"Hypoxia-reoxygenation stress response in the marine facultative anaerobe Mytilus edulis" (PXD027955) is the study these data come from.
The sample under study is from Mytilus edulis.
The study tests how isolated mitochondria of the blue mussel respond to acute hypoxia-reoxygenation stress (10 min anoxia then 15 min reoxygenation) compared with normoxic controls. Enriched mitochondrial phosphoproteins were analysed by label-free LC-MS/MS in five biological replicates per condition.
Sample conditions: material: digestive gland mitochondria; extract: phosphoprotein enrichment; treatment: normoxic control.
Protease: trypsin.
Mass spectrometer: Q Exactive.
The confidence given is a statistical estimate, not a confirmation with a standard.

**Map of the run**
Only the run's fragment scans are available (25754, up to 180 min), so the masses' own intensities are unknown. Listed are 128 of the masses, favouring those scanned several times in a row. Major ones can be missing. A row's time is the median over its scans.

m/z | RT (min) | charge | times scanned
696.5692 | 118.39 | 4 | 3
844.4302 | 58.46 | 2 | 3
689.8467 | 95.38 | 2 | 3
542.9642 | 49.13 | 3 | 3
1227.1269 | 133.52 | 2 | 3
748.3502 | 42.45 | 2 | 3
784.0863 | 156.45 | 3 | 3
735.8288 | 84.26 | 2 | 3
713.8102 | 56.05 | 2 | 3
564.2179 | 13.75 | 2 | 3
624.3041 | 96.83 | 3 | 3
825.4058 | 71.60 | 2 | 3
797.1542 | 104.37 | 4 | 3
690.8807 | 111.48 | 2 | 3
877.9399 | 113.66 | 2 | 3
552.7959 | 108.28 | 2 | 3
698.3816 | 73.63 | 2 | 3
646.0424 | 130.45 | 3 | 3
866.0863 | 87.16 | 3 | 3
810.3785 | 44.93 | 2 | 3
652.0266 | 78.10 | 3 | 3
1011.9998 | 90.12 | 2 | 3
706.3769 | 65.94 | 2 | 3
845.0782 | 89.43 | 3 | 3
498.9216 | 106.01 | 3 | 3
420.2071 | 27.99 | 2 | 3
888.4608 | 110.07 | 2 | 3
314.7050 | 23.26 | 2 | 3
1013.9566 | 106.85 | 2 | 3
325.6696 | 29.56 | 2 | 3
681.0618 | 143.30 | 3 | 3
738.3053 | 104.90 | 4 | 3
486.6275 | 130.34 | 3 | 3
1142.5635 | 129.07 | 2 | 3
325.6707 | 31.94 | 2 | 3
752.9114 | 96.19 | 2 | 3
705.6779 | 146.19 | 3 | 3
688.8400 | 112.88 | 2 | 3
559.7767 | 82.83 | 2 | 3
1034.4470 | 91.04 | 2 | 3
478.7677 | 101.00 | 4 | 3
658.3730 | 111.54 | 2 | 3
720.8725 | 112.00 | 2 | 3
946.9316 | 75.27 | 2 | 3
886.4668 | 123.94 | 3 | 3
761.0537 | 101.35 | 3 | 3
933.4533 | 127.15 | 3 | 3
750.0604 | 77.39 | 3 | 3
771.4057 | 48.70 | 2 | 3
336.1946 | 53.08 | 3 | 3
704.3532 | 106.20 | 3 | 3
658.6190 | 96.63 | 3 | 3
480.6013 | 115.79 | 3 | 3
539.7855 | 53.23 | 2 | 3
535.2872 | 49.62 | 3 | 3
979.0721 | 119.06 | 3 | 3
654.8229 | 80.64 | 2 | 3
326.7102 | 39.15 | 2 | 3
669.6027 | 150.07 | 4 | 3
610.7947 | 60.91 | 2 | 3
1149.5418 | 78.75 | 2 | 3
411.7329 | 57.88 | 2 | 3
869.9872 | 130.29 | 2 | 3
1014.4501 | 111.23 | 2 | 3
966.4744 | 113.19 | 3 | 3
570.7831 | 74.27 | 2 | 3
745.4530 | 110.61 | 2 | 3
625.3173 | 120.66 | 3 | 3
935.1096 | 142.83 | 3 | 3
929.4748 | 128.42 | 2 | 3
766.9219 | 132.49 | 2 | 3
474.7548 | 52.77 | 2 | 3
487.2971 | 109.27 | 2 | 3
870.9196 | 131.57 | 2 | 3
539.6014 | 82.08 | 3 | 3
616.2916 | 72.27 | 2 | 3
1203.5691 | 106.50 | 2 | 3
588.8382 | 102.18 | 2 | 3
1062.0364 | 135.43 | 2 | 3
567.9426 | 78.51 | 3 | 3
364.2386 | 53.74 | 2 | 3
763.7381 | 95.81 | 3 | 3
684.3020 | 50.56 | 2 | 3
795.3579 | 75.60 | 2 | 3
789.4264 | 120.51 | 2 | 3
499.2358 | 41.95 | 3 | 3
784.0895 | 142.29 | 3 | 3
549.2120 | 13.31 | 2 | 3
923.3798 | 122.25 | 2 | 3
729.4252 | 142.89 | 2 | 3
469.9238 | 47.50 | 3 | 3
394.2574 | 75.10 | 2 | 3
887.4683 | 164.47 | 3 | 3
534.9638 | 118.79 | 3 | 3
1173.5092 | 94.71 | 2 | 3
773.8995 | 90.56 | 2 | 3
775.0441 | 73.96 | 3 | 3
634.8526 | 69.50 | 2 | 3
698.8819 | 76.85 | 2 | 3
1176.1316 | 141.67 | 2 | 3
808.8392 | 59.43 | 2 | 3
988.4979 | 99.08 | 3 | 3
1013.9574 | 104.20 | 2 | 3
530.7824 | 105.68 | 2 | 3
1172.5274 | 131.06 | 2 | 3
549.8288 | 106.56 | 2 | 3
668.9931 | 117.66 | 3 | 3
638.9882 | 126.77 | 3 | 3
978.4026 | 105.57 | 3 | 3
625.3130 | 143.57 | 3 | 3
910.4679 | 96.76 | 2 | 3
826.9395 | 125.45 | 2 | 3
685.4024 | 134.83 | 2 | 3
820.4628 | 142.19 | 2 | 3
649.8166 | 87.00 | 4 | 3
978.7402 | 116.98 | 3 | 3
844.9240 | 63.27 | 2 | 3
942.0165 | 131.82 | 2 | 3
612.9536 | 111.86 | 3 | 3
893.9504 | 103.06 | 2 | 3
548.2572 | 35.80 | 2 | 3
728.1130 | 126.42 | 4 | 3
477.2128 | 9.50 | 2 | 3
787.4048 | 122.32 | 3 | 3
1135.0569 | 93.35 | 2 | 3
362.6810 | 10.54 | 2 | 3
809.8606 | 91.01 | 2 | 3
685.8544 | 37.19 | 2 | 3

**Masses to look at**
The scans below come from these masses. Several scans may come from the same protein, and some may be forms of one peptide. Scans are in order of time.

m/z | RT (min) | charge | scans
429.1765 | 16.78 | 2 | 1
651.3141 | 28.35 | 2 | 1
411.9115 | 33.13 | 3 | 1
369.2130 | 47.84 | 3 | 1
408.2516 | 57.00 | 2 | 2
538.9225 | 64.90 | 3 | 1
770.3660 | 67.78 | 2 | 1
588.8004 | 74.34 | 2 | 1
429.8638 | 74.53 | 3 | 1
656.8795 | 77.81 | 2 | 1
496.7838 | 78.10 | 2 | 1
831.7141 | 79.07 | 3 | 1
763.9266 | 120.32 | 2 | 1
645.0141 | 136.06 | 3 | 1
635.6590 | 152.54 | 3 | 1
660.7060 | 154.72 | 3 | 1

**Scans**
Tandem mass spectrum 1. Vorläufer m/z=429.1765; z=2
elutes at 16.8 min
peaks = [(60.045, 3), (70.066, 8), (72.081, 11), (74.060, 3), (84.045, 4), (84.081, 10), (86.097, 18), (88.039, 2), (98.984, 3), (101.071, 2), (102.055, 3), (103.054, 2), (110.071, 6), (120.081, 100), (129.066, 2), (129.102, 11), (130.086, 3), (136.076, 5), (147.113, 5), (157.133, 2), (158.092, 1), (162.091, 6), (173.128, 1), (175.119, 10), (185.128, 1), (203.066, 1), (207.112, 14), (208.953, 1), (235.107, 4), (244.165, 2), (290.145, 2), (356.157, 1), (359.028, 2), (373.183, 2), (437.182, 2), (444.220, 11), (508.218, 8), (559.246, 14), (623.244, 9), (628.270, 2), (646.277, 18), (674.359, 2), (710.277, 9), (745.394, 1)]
Identified fragments:
120.081	F immonium
646.277	y6-CH4SO
207.112	a2
559.246	y5-CH4SO
444.220	y4-CH4SO
175.119	y1
710.277	y6
623.244	y5
508.218	y4
235.107	b2
60.045	S immonium
437.182	y3
88.039	D immonium
290.145	y2
373.183	y3-CH4SO
158.092	y1-NH3
203.066	int SD
Best match: FSDAM[Oxidation]DR, 0.99
From: DUOX (MEDL_49121, A0A8S3TS27)

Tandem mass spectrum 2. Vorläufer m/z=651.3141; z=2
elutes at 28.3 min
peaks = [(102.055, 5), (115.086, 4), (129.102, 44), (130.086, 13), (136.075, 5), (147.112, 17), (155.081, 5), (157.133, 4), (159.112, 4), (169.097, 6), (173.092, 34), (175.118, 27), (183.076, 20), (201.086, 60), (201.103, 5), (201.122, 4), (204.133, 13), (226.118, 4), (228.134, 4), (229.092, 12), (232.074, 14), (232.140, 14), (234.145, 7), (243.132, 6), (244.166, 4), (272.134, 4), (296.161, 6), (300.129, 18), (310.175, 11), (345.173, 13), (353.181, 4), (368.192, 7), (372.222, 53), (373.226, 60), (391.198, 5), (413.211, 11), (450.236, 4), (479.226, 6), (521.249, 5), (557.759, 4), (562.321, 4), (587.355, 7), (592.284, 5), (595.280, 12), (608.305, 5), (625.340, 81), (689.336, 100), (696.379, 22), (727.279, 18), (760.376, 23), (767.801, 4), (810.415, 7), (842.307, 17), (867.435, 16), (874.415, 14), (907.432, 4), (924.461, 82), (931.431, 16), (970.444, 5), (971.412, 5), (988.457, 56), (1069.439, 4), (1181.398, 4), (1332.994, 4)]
Identified fragments:
689.336	y6
924.461	y10-CH4SO
625.340	y6-CH4SO
201.086	b2
988.457	y10
173.092	a2
175.118	y1
760.376	y7
696.379	y7-CH4SO
183.076	b2-H2O
300.129	int GGNA
867.435	y9-CH4SO
931.431	y9
874.415	y8
345.173	y6++
595.280	b7-H2O
229.092	int GGN
810.415	y8-CH4SO
296.161	b3-H2O
102.055	a1
521.249	y4
592.284	y5
353.181	b4-H2O
228.134	int IGG
Best match: EAIGGNAPAM[Oxidation]AQR, 0.99
From: ADPGK (MEDL_43337, A0A8S3THE2)

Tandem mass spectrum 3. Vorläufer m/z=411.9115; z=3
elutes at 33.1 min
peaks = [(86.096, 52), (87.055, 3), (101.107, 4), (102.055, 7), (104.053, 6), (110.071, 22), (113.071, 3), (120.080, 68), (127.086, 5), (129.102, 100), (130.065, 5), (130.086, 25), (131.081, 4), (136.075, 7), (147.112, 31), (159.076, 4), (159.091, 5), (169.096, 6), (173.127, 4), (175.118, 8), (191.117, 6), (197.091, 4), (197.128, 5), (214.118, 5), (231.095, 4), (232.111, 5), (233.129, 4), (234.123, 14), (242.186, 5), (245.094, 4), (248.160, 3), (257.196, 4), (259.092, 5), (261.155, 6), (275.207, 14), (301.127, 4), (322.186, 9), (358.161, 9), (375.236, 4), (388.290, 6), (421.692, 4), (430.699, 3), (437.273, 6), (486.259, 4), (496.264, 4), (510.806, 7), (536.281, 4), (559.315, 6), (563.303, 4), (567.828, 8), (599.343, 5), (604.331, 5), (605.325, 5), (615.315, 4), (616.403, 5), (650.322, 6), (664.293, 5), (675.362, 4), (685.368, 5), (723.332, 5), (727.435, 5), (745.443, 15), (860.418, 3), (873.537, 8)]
Identified fragments:
129.102	y1-H2O
120.080	F immonium
86.096	L/I immonium
147.112	y1
130.086	y1-NH3
745.443	y6
275.207	y2
358.161	int EEV
873.537	y7
567.828	y9++
102.055	E immonium
510.806	y8++
437.273	y7++
559.315	y9-NH3++
388.290	y3
242.186	int IK
727.435	y6-H2O
214.118	b2
259.092	int EE
616.403	y5
197.091	b2-NH3
257.196	y2-H2O
231.095	int EE-CO
101.107	K immonium
87.055	N immonium
Best match: VNFKEEVIKK, 0.99
From: DUOX (MEDL_49121, A0A8S3TS27)

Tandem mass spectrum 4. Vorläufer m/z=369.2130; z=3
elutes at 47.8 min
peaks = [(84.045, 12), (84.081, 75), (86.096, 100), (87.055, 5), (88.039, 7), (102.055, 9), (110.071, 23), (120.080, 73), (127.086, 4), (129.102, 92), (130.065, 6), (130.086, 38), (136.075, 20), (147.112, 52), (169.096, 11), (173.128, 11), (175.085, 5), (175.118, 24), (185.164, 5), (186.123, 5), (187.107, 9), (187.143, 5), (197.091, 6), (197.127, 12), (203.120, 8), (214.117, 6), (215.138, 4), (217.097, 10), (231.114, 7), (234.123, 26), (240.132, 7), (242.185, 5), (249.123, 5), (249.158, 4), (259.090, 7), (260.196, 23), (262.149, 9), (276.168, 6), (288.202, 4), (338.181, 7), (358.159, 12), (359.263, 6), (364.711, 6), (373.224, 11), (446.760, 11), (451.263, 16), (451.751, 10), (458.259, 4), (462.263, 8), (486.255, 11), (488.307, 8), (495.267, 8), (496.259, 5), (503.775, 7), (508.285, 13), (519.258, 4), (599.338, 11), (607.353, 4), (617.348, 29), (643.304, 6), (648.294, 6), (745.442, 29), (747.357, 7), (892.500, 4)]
Against scan 3, the neutral mass is about 128.10 Da lighter. Recurring here: that scan's b2 and y1. Moved by the same mass, divided by the ion's charge: that scan's y3 to 260.196 (y2 here), y5 to 488.307 (y4 here), y6 to 617.348 (y5 here), y7 to 745.442 (y6 here), y7++ to 373.224 (y6++ here).
Identified fragments:
86.096	L/I immonium
129.102	y1-H2O
84.081	K-NH3 immonium
120.080	F immonium
147.112	y1
130.086	y1-NH3
617.348	y5
745.442	y6
260.196	y2
358.159	int EEV
84.045	E-H2O immonium
486.255	int KEEV
373.224	y6++
446.760	y7++
599.338	y5-H2O
102.055	E immonium
488.307	y4
495.267	y8-NH3++
747.357	b6
503.775	y8++
259.090	int EE
364.711	y6-NH3++
214.117	b2
359.263	y3
276.168	int FK
197.091	b2-NH3
242.185	y2-H2O
186.123	a2
87.055	N immonium
892.500	y7
Best match: VNFKEEVIK, 0.99
From: DUOX (MEDL_49121, A0A8S3TS27)

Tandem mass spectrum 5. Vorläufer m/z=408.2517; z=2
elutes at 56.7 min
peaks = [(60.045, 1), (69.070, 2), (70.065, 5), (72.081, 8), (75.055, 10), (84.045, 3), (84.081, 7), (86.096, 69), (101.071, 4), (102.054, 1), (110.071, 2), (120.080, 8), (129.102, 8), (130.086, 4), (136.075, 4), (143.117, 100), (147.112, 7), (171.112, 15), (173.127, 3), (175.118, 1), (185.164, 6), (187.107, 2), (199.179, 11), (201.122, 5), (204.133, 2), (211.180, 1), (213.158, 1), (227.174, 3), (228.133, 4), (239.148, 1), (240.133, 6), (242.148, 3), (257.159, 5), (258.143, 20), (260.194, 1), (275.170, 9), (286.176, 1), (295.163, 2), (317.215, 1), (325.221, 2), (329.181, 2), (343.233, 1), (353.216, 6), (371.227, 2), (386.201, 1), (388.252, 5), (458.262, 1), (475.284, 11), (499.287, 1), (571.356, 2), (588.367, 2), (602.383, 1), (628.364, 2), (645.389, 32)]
Identified fragments:
143.117	a2
86.096	L/I immonium
645.389	y6
258.143	y2-NH3
171.112	b2
475.284	y4
275.170	y2
129.102	y1-H2O
147.112	y1
84.081	K-NH3 immonium
257.159	y2-H2O
388.252	y3
201.122	int LS
228.133	b3
101.071	Q immonium
130.086	y1-NH3
173.127	int LS-CO
242.148	int LQ
84.045	Q-NH3 immonium
371.227	y3-NH3
588.367	y5
628.364	y6-NH3
329.181	int SLQ
286.176	y5-NH3++
458.262	y4-NH3
60.045	S immonium
Best match: GIGLSLQK, 0.95; else GLGLSLQK, 0.05
Leucine and isoleucine cannot be told apart here.
From: DUOX (MEDL_49121, A0A8S3TS27)

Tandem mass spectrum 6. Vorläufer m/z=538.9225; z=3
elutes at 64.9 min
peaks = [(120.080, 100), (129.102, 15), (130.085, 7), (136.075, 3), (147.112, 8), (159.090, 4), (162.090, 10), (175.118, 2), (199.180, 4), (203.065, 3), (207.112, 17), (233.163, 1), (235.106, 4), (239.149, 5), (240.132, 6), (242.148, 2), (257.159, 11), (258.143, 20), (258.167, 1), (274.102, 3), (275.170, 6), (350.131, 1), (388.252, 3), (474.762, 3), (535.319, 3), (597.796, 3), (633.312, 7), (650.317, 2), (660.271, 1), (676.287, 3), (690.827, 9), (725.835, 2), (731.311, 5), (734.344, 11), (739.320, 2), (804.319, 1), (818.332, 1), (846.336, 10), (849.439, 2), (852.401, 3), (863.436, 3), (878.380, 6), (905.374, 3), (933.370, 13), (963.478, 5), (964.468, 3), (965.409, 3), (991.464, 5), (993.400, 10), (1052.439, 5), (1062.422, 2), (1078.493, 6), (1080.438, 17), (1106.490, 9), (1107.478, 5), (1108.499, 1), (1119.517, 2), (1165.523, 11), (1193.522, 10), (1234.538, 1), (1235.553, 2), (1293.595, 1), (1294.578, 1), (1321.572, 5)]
Identified fragments:
120.080	F immonium
258.143	y2-NH3
207.112	a2
1080.438	b9
129.102	y1-H2O
933.370	b8-H2O
734.344	y12++
257.159	y2-H2O
690.827	y11++
147.112	y1
130.085	y1-NH3
633.312	y10++
275.170	y2
1052.439	a9
235.106	b2
274.102	int SDA
474.762	y7++
203.065	int SD
597.796	y9++
388.252	y3
535.319	y4
1062.422	b9-H2O
725.835	y12-NH3++
242.148	int IQ
350.131	b3
Best match: FSDAMDRQEFIQK, 0.99
From: DUOX (MEDL_49121, A0A8S3TS27)

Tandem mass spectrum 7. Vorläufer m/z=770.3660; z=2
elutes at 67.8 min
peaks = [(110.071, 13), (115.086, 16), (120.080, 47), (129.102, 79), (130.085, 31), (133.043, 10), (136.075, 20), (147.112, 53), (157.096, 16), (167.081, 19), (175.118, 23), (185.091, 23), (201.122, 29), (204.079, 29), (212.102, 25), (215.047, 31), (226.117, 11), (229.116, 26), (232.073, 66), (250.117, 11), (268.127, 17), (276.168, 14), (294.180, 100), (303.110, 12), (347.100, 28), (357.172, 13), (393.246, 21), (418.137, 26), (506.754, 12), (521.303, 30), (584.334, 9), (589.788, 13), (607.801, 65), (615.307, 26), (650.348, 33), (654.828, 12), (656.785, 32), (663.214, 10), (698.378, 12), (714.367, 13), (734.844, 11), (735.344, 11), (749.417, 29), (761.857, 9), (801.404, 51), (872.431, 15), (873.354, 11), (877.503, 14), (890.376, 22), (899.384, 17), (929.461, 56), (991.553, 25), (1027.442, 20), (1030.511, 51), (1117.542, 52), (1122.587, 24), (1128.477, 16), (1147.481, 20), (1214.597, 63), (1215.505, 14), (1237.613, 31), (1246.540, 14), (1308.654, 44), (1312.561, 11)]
Identified fragments:
294.180	y2
129.102	y1-H2O
232.073	b2
147.112	y1
120.080	F immonium
1308.654	y12
650.348	y6
1237.613	y11
130.085	y1-NH3
521.303	y5
749.417	y7
201.122	int VE-CO
204.079	a2
347.100	int C[Carbamidomethyl]AD
418.137	b4
229.116	int VE
991.553	y9
1122.587	y10
890.376	b8
393.246	y3
1147.481	b11
877.503	y8
1246.540	b12
276.168	y2-H2O
357.172	int VEGA
303.110	b3
654.828	y12++
735.344	y13++ isotope
873.354	b8-NH3
734.844	y13++
133.043	C(cam) immonium
663.214	b6
761.857	prec-NH3++
Best match: AC[Carbamidomethyl]ADMNKVEGAVFK, 0.99
From: DUOX (MEDL_49121, A0A8S3TS27)

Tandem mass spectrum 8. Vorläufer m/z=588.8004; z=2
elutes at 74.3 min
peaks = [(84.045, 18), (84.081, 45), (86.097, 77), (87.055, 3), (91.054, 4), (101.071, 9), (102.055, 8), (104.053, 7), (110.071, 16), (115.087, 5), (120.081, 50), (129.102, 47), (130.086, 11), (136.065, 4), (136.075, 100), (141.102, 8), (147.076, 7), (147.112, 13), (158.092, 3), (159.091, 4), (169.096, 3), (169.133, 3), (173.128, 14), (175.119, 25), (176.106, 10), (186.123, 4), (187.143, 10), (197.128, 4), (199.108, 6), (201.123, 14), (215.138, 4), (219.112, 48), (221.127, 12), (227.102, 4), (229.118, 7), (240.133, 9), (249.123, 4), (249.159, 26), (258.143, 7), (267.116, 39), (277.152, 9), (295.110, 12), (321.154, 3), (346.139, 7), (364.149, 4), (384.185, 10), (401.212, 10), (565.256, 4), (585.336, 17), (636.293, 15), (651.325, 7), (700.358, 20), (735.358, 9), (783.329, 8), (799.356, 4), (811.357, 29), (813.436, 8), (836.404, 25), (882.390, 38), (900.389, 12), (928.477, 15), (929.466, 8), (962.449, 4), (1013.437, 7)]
Identified fragments:
86.097	L/I immonium
120.081	F immonium
175.119	y1
700.358	y6
84.045	E-H2O immonium
585.336	y5
928.477	y8
221.127	a2
401.212	y3
384.185	y3-NH3
813.436	y7
102.055	E immonium
346.139	b3-H2O
249.123	b2
364.149	b3
158.092	y1-NH3
Best match: FTDIDAIPER, 0.99
From: Band 7 domain-containing protein (MEDL_5319, A0A8S3Q425)

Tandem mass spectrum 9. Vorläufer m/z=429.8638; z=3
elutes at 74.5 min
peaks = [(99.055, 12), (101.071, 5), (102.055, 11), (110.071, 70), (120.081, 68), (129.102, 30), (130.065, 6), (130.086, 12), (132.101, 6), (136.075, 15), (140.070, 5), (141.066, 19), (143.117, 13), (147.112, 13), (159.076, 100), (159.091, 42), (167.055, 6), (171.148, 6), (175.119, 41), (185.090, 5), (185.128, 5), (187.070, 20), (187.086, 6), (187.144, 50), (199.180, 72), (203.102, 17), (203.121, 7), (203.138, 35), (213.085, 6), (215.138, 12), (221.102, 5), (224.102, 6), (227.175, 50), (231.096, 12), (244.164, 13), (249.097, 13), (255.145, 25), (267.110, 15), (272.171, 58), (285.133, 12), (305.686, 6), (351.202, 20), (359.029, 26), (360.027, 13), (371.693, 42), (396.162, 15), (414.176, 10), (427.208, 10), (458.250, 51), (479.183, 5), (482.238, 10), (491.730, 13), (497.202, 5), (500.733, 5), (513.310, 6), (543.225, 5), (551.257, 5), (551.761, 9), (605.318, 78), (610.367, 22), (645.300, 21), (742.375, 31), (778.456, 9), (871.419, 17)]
Identified fragments:
159.076	a2
605.318	y4
110.071	H immonium
120.081	F immonium
272.171	y2
458.250	y3
159.091	W immonium
371.693	y5++
175.119	y1
742.375	y5
255.145	y2-NH3
187.070	b2
871.419	y6
203.102	int TE-CO
396.162	int EHF-H2O
267.110	int EH
491.730	y7-H2O++
249.097	int EH-H2O
231.096	int TE
285.133	int HF
102.055	E immonium
427.208	y6-H2O++
414.176	int EHF
213.085	int TE-H2O
551.257	y8++
500.733	y7++
Best match: DATEEHFWPR, 0.99
From: CACNA2D2 (MEDL_21489, A0A8S3RQB9)

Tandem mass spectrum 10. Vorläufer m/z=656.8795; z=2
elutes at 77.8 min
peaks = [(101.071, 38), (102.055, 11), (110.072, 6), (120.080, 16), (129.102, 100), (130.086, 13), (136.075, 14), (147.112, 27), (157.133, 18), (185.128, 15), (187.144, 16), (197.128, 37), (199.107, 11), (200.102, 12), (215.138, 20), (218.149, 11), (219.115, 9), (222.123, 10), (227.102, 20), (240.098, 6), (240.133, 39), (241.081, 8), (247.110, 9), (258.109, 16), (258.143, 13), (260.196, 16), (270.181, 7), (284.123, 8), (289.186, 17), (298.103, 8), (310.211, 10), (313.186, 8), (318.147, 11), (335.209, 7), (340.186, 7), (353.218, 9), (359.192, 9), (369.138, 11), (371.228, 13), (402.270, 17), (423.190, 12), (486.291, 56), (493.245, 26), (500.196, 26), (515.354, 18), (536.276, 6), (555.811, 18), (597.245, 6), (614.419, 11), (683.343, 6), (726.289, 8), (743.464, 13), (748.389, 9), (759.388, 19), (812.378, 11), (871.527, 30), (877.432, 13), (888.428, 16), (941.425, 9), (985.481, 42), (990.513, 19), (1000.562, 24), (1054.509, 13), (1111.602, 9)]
Identified fragments:
129.102	y1-H2O
101.071	Q immonium
871.527	y9
147.112	y1
1000.562	y10
515.354	y5
157.133	a2
555.811	y11-H2O++
402.270	y4
289.186	y3
258.109	int EGA
185.128	b2
743.464	y7
130.086	y1-NH3
218.149	y2
614.419	y6
102.055	E immonium
1111.602	y11-NH3
313.186	b3
240.098	int EGA-H2O
Best match: LAQEGAEVLLAAK, 0.99
From: ADPGK (MEDL_43337, A0A8S3THE2)
Probable co-eluting peptide: EKLEEFLM[Oxidation]EK, 2+, precursor 656.33. Ions: b2 258.143, b3 371.228, y3 423.190, y4 536.276, y5 683.343, y6 812.378, y7 941.425, y8 1054.509

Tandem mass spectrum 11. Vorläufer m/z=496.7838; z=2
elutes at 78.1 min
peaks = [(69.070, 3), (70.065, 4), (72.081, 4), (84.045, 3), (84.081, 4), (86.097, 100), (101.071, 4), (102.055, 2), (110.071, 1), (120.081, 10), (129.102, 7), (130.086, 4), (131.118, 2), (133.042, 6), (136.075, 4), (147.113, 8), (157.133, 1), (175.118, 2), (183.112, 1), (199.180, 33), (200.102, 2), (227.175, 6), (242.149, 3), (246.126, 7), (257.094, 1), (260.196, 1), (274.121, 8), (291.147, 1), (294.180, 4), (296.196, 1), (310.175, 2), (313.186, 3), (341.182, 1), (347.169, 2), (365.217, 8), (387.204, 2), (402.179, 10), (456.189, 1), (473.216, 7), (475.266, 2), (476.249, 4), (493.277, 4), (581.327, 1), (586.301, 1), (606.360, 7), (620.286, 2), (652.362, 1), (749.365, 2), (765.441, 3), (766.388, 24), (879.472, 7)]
Identified fragments:
86.097	L/I immonium
199.180	a2
766.388	y6
120.081	F immonium
402.179	int C[Carbamidomethyl]LQ
274.121	int IC[Carbamidomethyl]
147.113	y1
365.217	y3
129.102	y1-H2O
246.126	int IC[Carbamidomethyl]-CO
606.360	y5
473.216	int C[Carbamidomethyl]LQA
879.472	y7
133.042	C(cam) immonium
227.175	b2
294.180	y2
84.081	K-NH3 immonium
130.086	y1-NH3
493.277	y4
101.071	Q immonium
476.249	y4-NH3
84.045	Q-NH3 immonium
313.186	int LQA
242.149	int LQ
387.204	b3
475.266	y4-H2O
347.169	int QAF
200.102	int QA
749.365	y6-NH3
Best match: IIC[Carbamidomethyl]LQAFK, 0.99
From: DUOX (MEDL_49121, A0A8S3TS27)

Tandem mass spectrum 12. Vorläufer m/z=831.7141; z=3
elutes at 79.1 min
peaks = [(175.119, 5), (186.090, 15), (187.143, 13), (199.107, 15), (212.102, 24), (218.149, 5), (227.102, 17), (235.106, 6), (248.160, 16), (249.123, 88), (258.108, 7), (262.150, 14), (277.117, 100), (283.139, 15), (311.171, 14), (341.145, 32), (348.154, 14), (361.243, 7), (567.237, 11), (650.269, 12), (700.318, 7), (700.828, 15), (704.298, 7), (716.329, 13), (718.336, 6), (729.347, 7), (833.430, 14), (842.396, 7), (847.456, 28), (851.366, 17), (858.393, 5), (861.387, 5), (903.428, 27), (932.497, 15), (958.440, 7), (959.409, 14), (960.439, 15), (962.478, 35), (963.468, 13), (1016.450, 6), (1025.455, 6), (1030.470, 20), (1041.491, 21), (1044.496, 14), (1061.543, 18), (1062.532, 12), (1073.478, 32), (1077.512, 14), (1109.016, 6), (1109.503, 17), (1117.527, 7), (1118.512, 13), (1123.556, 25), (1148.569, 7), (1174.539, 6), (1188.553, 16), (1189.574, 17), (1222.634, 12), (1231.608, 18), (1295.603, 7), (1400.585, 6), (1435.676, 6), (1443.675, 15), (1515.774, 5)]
Identified fragments:
277.117	b2
249.123	a2
962.478	y8
341.145	int PEN
1073.478	y18++
847.456	y7
903.428	y15++
212.102	int NP
1041.491	y18-CH4SO++
1061.543	y9
1231.608	y11-CH4SO
227.102	int PE
248.160	y2
199.107	int PE-CO
960.439	y16++
348.154	b3
567.237	int PENPE
361.243	y3
1148.569	y10
704.298	int PENPEH
1295.603	y11
258.108	int QE
1016.450	y17-NH3++
1109.016	y19++
Best match: FEAPENPEHFM[Oxidation]SVDTQQELTK, 0.99
From: ADPGK (MEDL_43337, A0A8S3THE2)

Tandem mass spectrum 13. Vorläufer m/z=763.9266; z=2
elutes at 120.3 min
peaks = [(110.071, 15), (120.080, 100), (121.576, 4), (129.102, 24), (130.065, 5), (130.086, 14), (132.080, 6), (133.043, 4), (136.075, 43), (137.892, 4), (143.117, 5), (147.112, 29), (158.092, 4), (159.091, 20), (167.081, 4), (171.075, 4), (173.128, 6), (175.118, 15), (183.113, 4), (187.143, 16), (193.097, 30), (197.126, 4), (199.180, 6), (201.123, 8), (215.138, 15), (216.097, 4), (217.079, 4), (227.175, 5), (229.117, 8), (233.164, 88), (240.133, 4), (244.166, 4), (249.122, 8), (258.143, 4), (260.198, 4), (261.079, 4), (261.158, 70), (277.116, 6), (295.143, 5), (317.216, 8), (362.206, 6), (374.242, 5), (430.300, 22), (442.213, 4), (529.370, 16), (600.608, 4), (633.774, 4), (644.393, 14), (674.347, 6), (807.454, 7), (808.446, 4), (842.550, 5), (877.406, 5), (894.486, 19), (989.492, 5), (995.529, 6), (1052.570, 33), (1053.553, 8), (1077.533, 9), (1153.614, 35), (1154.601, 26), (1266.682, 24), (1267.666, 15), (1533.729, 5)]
Identified fragments:
120.080	F immonium
233.164	a2
261.158	b2
136.075	Y immonium
1153.614	y11
1052.570	y10
147.112	y1
1266.682	y12
129.102	y1-H2O
430.300	y4
894.486	y8
187.143	int LT-CO
529.370	y5
215.138	int LT
1267.666	b12
130.086	y1-NH3
644.393	y6
317.216	y3
807.454	y7
362.206	int FLT
995.529	y9
374.242	b3
197.126	int LT-H2O
260.198	y2
Best match: IFLTGTSYDVLGIK, 0.99
From: Uncharacterized protein (MEDL_40731, A0A8S3T1X5)

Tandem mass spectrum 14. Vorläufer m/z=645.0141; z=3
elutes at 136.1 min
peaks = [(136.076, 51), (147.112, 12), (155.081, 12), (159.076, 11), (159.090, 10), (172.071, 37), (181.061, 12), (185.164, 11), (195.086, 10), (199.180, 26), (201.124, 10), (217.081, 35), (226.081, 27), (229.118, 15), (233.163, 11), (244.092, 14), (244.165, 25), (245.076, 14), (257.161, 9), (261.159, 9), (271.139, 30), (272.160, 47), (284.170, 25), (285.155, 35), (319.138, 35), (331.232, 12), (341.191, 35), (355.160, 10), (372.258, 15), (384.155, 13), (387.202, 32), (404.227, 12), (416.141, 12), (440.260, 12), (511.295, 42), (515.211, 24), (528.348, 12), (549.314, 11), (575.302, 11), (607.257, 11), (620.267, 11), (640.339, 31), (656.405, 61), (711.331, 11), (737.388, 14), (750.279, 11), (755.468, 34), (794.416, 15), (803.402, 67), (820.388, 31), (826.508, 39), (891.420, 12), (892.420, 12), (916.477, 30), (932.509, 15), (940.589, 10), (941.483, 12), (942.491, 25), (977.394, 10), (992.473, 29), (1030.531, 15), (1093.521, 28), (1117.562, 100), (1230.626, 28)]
Identified fragments:
1117.562	y10
803.402	y7
136.076	Y immonium
272.160	b3
511.295	y5
341.191	y3
285.155	int IGN
319.138	int GNF
640.339	y6
916.477	y8
1230.626	y11
244.165	a3
284.170	y2
1030.531	y9
147.112	y1
440.260	y4
159.076	b2
Best match: SAIIGNFISNLYEAVGHK, 0.99
From: Probable arginine--tRNA ligase, mitochondrial (MEDL_58258, A0A8S3UL20)

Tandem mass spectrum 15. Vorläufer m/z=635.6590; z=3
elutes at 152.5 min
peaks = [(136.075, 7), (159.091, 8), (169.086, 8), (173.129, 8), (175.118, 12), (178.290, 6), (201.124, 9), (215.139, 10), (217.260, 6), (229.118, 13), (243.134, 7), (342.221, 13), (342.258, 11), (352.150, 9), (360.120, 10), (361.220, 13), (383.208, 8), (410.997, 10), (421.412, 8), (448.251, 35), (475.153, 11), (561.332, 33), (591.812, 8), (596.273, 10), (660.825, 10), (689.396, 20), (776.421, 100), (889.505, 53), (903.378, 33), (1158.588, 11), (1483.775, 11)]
Identified fragments:
776.421	y7
889.505	y8
448.251	y4
903.378	b8
561.332	y5
689.396	y6
361.220	y3
175.118	y1
475.153	b4-H2O
360.120	b3-H2O
215.139	int EL-CO
201.124	int LS
173.129	int LS-CO
243.134	int EL
Best match: ETM[Oxidation]DPIAELLSQLSSVR, 0.99
From: KCMF1 (MEDL_11804, A0A8S3QPZ5)

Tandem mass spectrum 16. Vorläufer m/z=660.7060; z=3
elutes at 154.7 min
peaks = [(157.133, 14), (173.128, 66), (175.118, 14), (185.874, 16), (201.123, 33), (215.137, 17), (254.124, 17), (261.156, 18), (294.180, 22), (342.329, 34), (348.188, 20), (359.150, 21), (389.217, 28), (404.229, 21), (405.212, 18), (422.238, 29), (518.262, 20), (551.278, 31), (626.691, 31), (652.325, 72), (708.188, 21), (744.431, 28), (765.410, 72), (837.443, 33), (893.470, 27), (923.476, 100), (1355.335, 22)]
Identified fragments:
923.476	y8
652.325	y5
765.410	y6
173.128	a2
201.123	b2
551.278	y4
422.238	y3
389.217	int FIQ
294.180	y2
404.229	y3-H2O
348.188	b3
261.156	int LF
405.212	y3-NH3
215.137	int LT
Best match: SLFIQELLLSALTEQFK, 0.99
From: KCMF1 (MEDL_11804, A0A8S3QPZ5)

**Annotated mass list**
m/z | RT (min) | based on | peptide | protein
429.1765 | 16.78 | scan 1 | FSDAM[Oxidation]DR | DUOX (A0A8S3TS27)
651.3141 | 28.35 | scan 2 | EAIGGNAPAM[Oxidation]AQR | ADPGK (A0A8S3THE2)
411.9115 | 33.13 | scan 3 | VNFKEEVIKK | DUOX (A0A8S3TS27)
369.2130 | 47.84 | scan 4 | VNFKEEVIK | DUOX (A0A8S3TS27)
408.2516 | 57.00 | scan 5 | GIGLSLQK | DUOX (A0A8S3TS27)
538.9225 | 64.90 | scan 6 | FSDAMDRQEFIQK | DUOX (A0A8S3TS27)
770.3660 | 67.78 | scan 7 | AC[Carbamidomethyl]ADMNKVEGAVFK | DUOX (A0A8S3TS27)
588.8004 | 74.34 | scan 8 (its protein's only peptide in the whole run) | FTDIDAIPER | Band 7 domain-containing protein (A0A8S3Q425) (rests on one peptide)
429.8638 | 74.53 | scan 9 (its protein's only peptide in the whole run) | DATEEHFWPR | CACNA2D2 (A0A8S3RQB9) (rests on one peptide)
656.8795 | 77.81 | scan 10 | LAQEGAEVLLAAK | ADPGK (A0A8S3THE2)
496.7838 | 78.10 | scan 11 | IIC[Carbamidomethyl]LQAFK | DUOX (A0A8S3TS27)
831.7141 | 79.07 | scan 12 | FEAPENPEHFM[Oxidation]SVDTQQELTK | ADPGK (A0A8S3THE2)
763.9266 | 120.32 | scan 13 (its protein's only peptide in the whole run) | IFLTGTSYDVLGIK | Uncharacterized protein (A0A8S3T1X5) (rests on one peptide)
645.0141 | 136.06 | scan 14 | SAIIGNFISNLYEAVGHK | Probable arginine--tRNA ligase, mitochondrial (A0A8S3UL20)
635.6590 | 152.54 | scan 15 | ETM[Oxidation]DPIAELLSQLSSVR | KCMF1 (A0A8S3QPZ5)
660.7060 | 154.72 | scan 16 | SLFIQELLLSALTEQFK | KCMF1 (A0A8S3QPZ5)

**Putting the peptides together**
- Scans 1, 3, 4, 5, 6, 7 and 11: 7 peptides of DUOX (MEDL_49121, A0A8S3TS27). These scans cover residues 242-254, 261-278, 296-303 and 1033-1046 of its 1052 residues.
- Scans 2, 10 and 12: 3 peptides of ADPGK (MEDL_43337, A0A8S3THE2). These scans cover residues 79-99 and 136-161 of its 476 residues.
- Scans 15 and 16: 2 peptides of KCMF1 (MEDL_11804, A0A8S3QPZ5). These scans cover residues 18-34 and 144-160 of its 313 residues.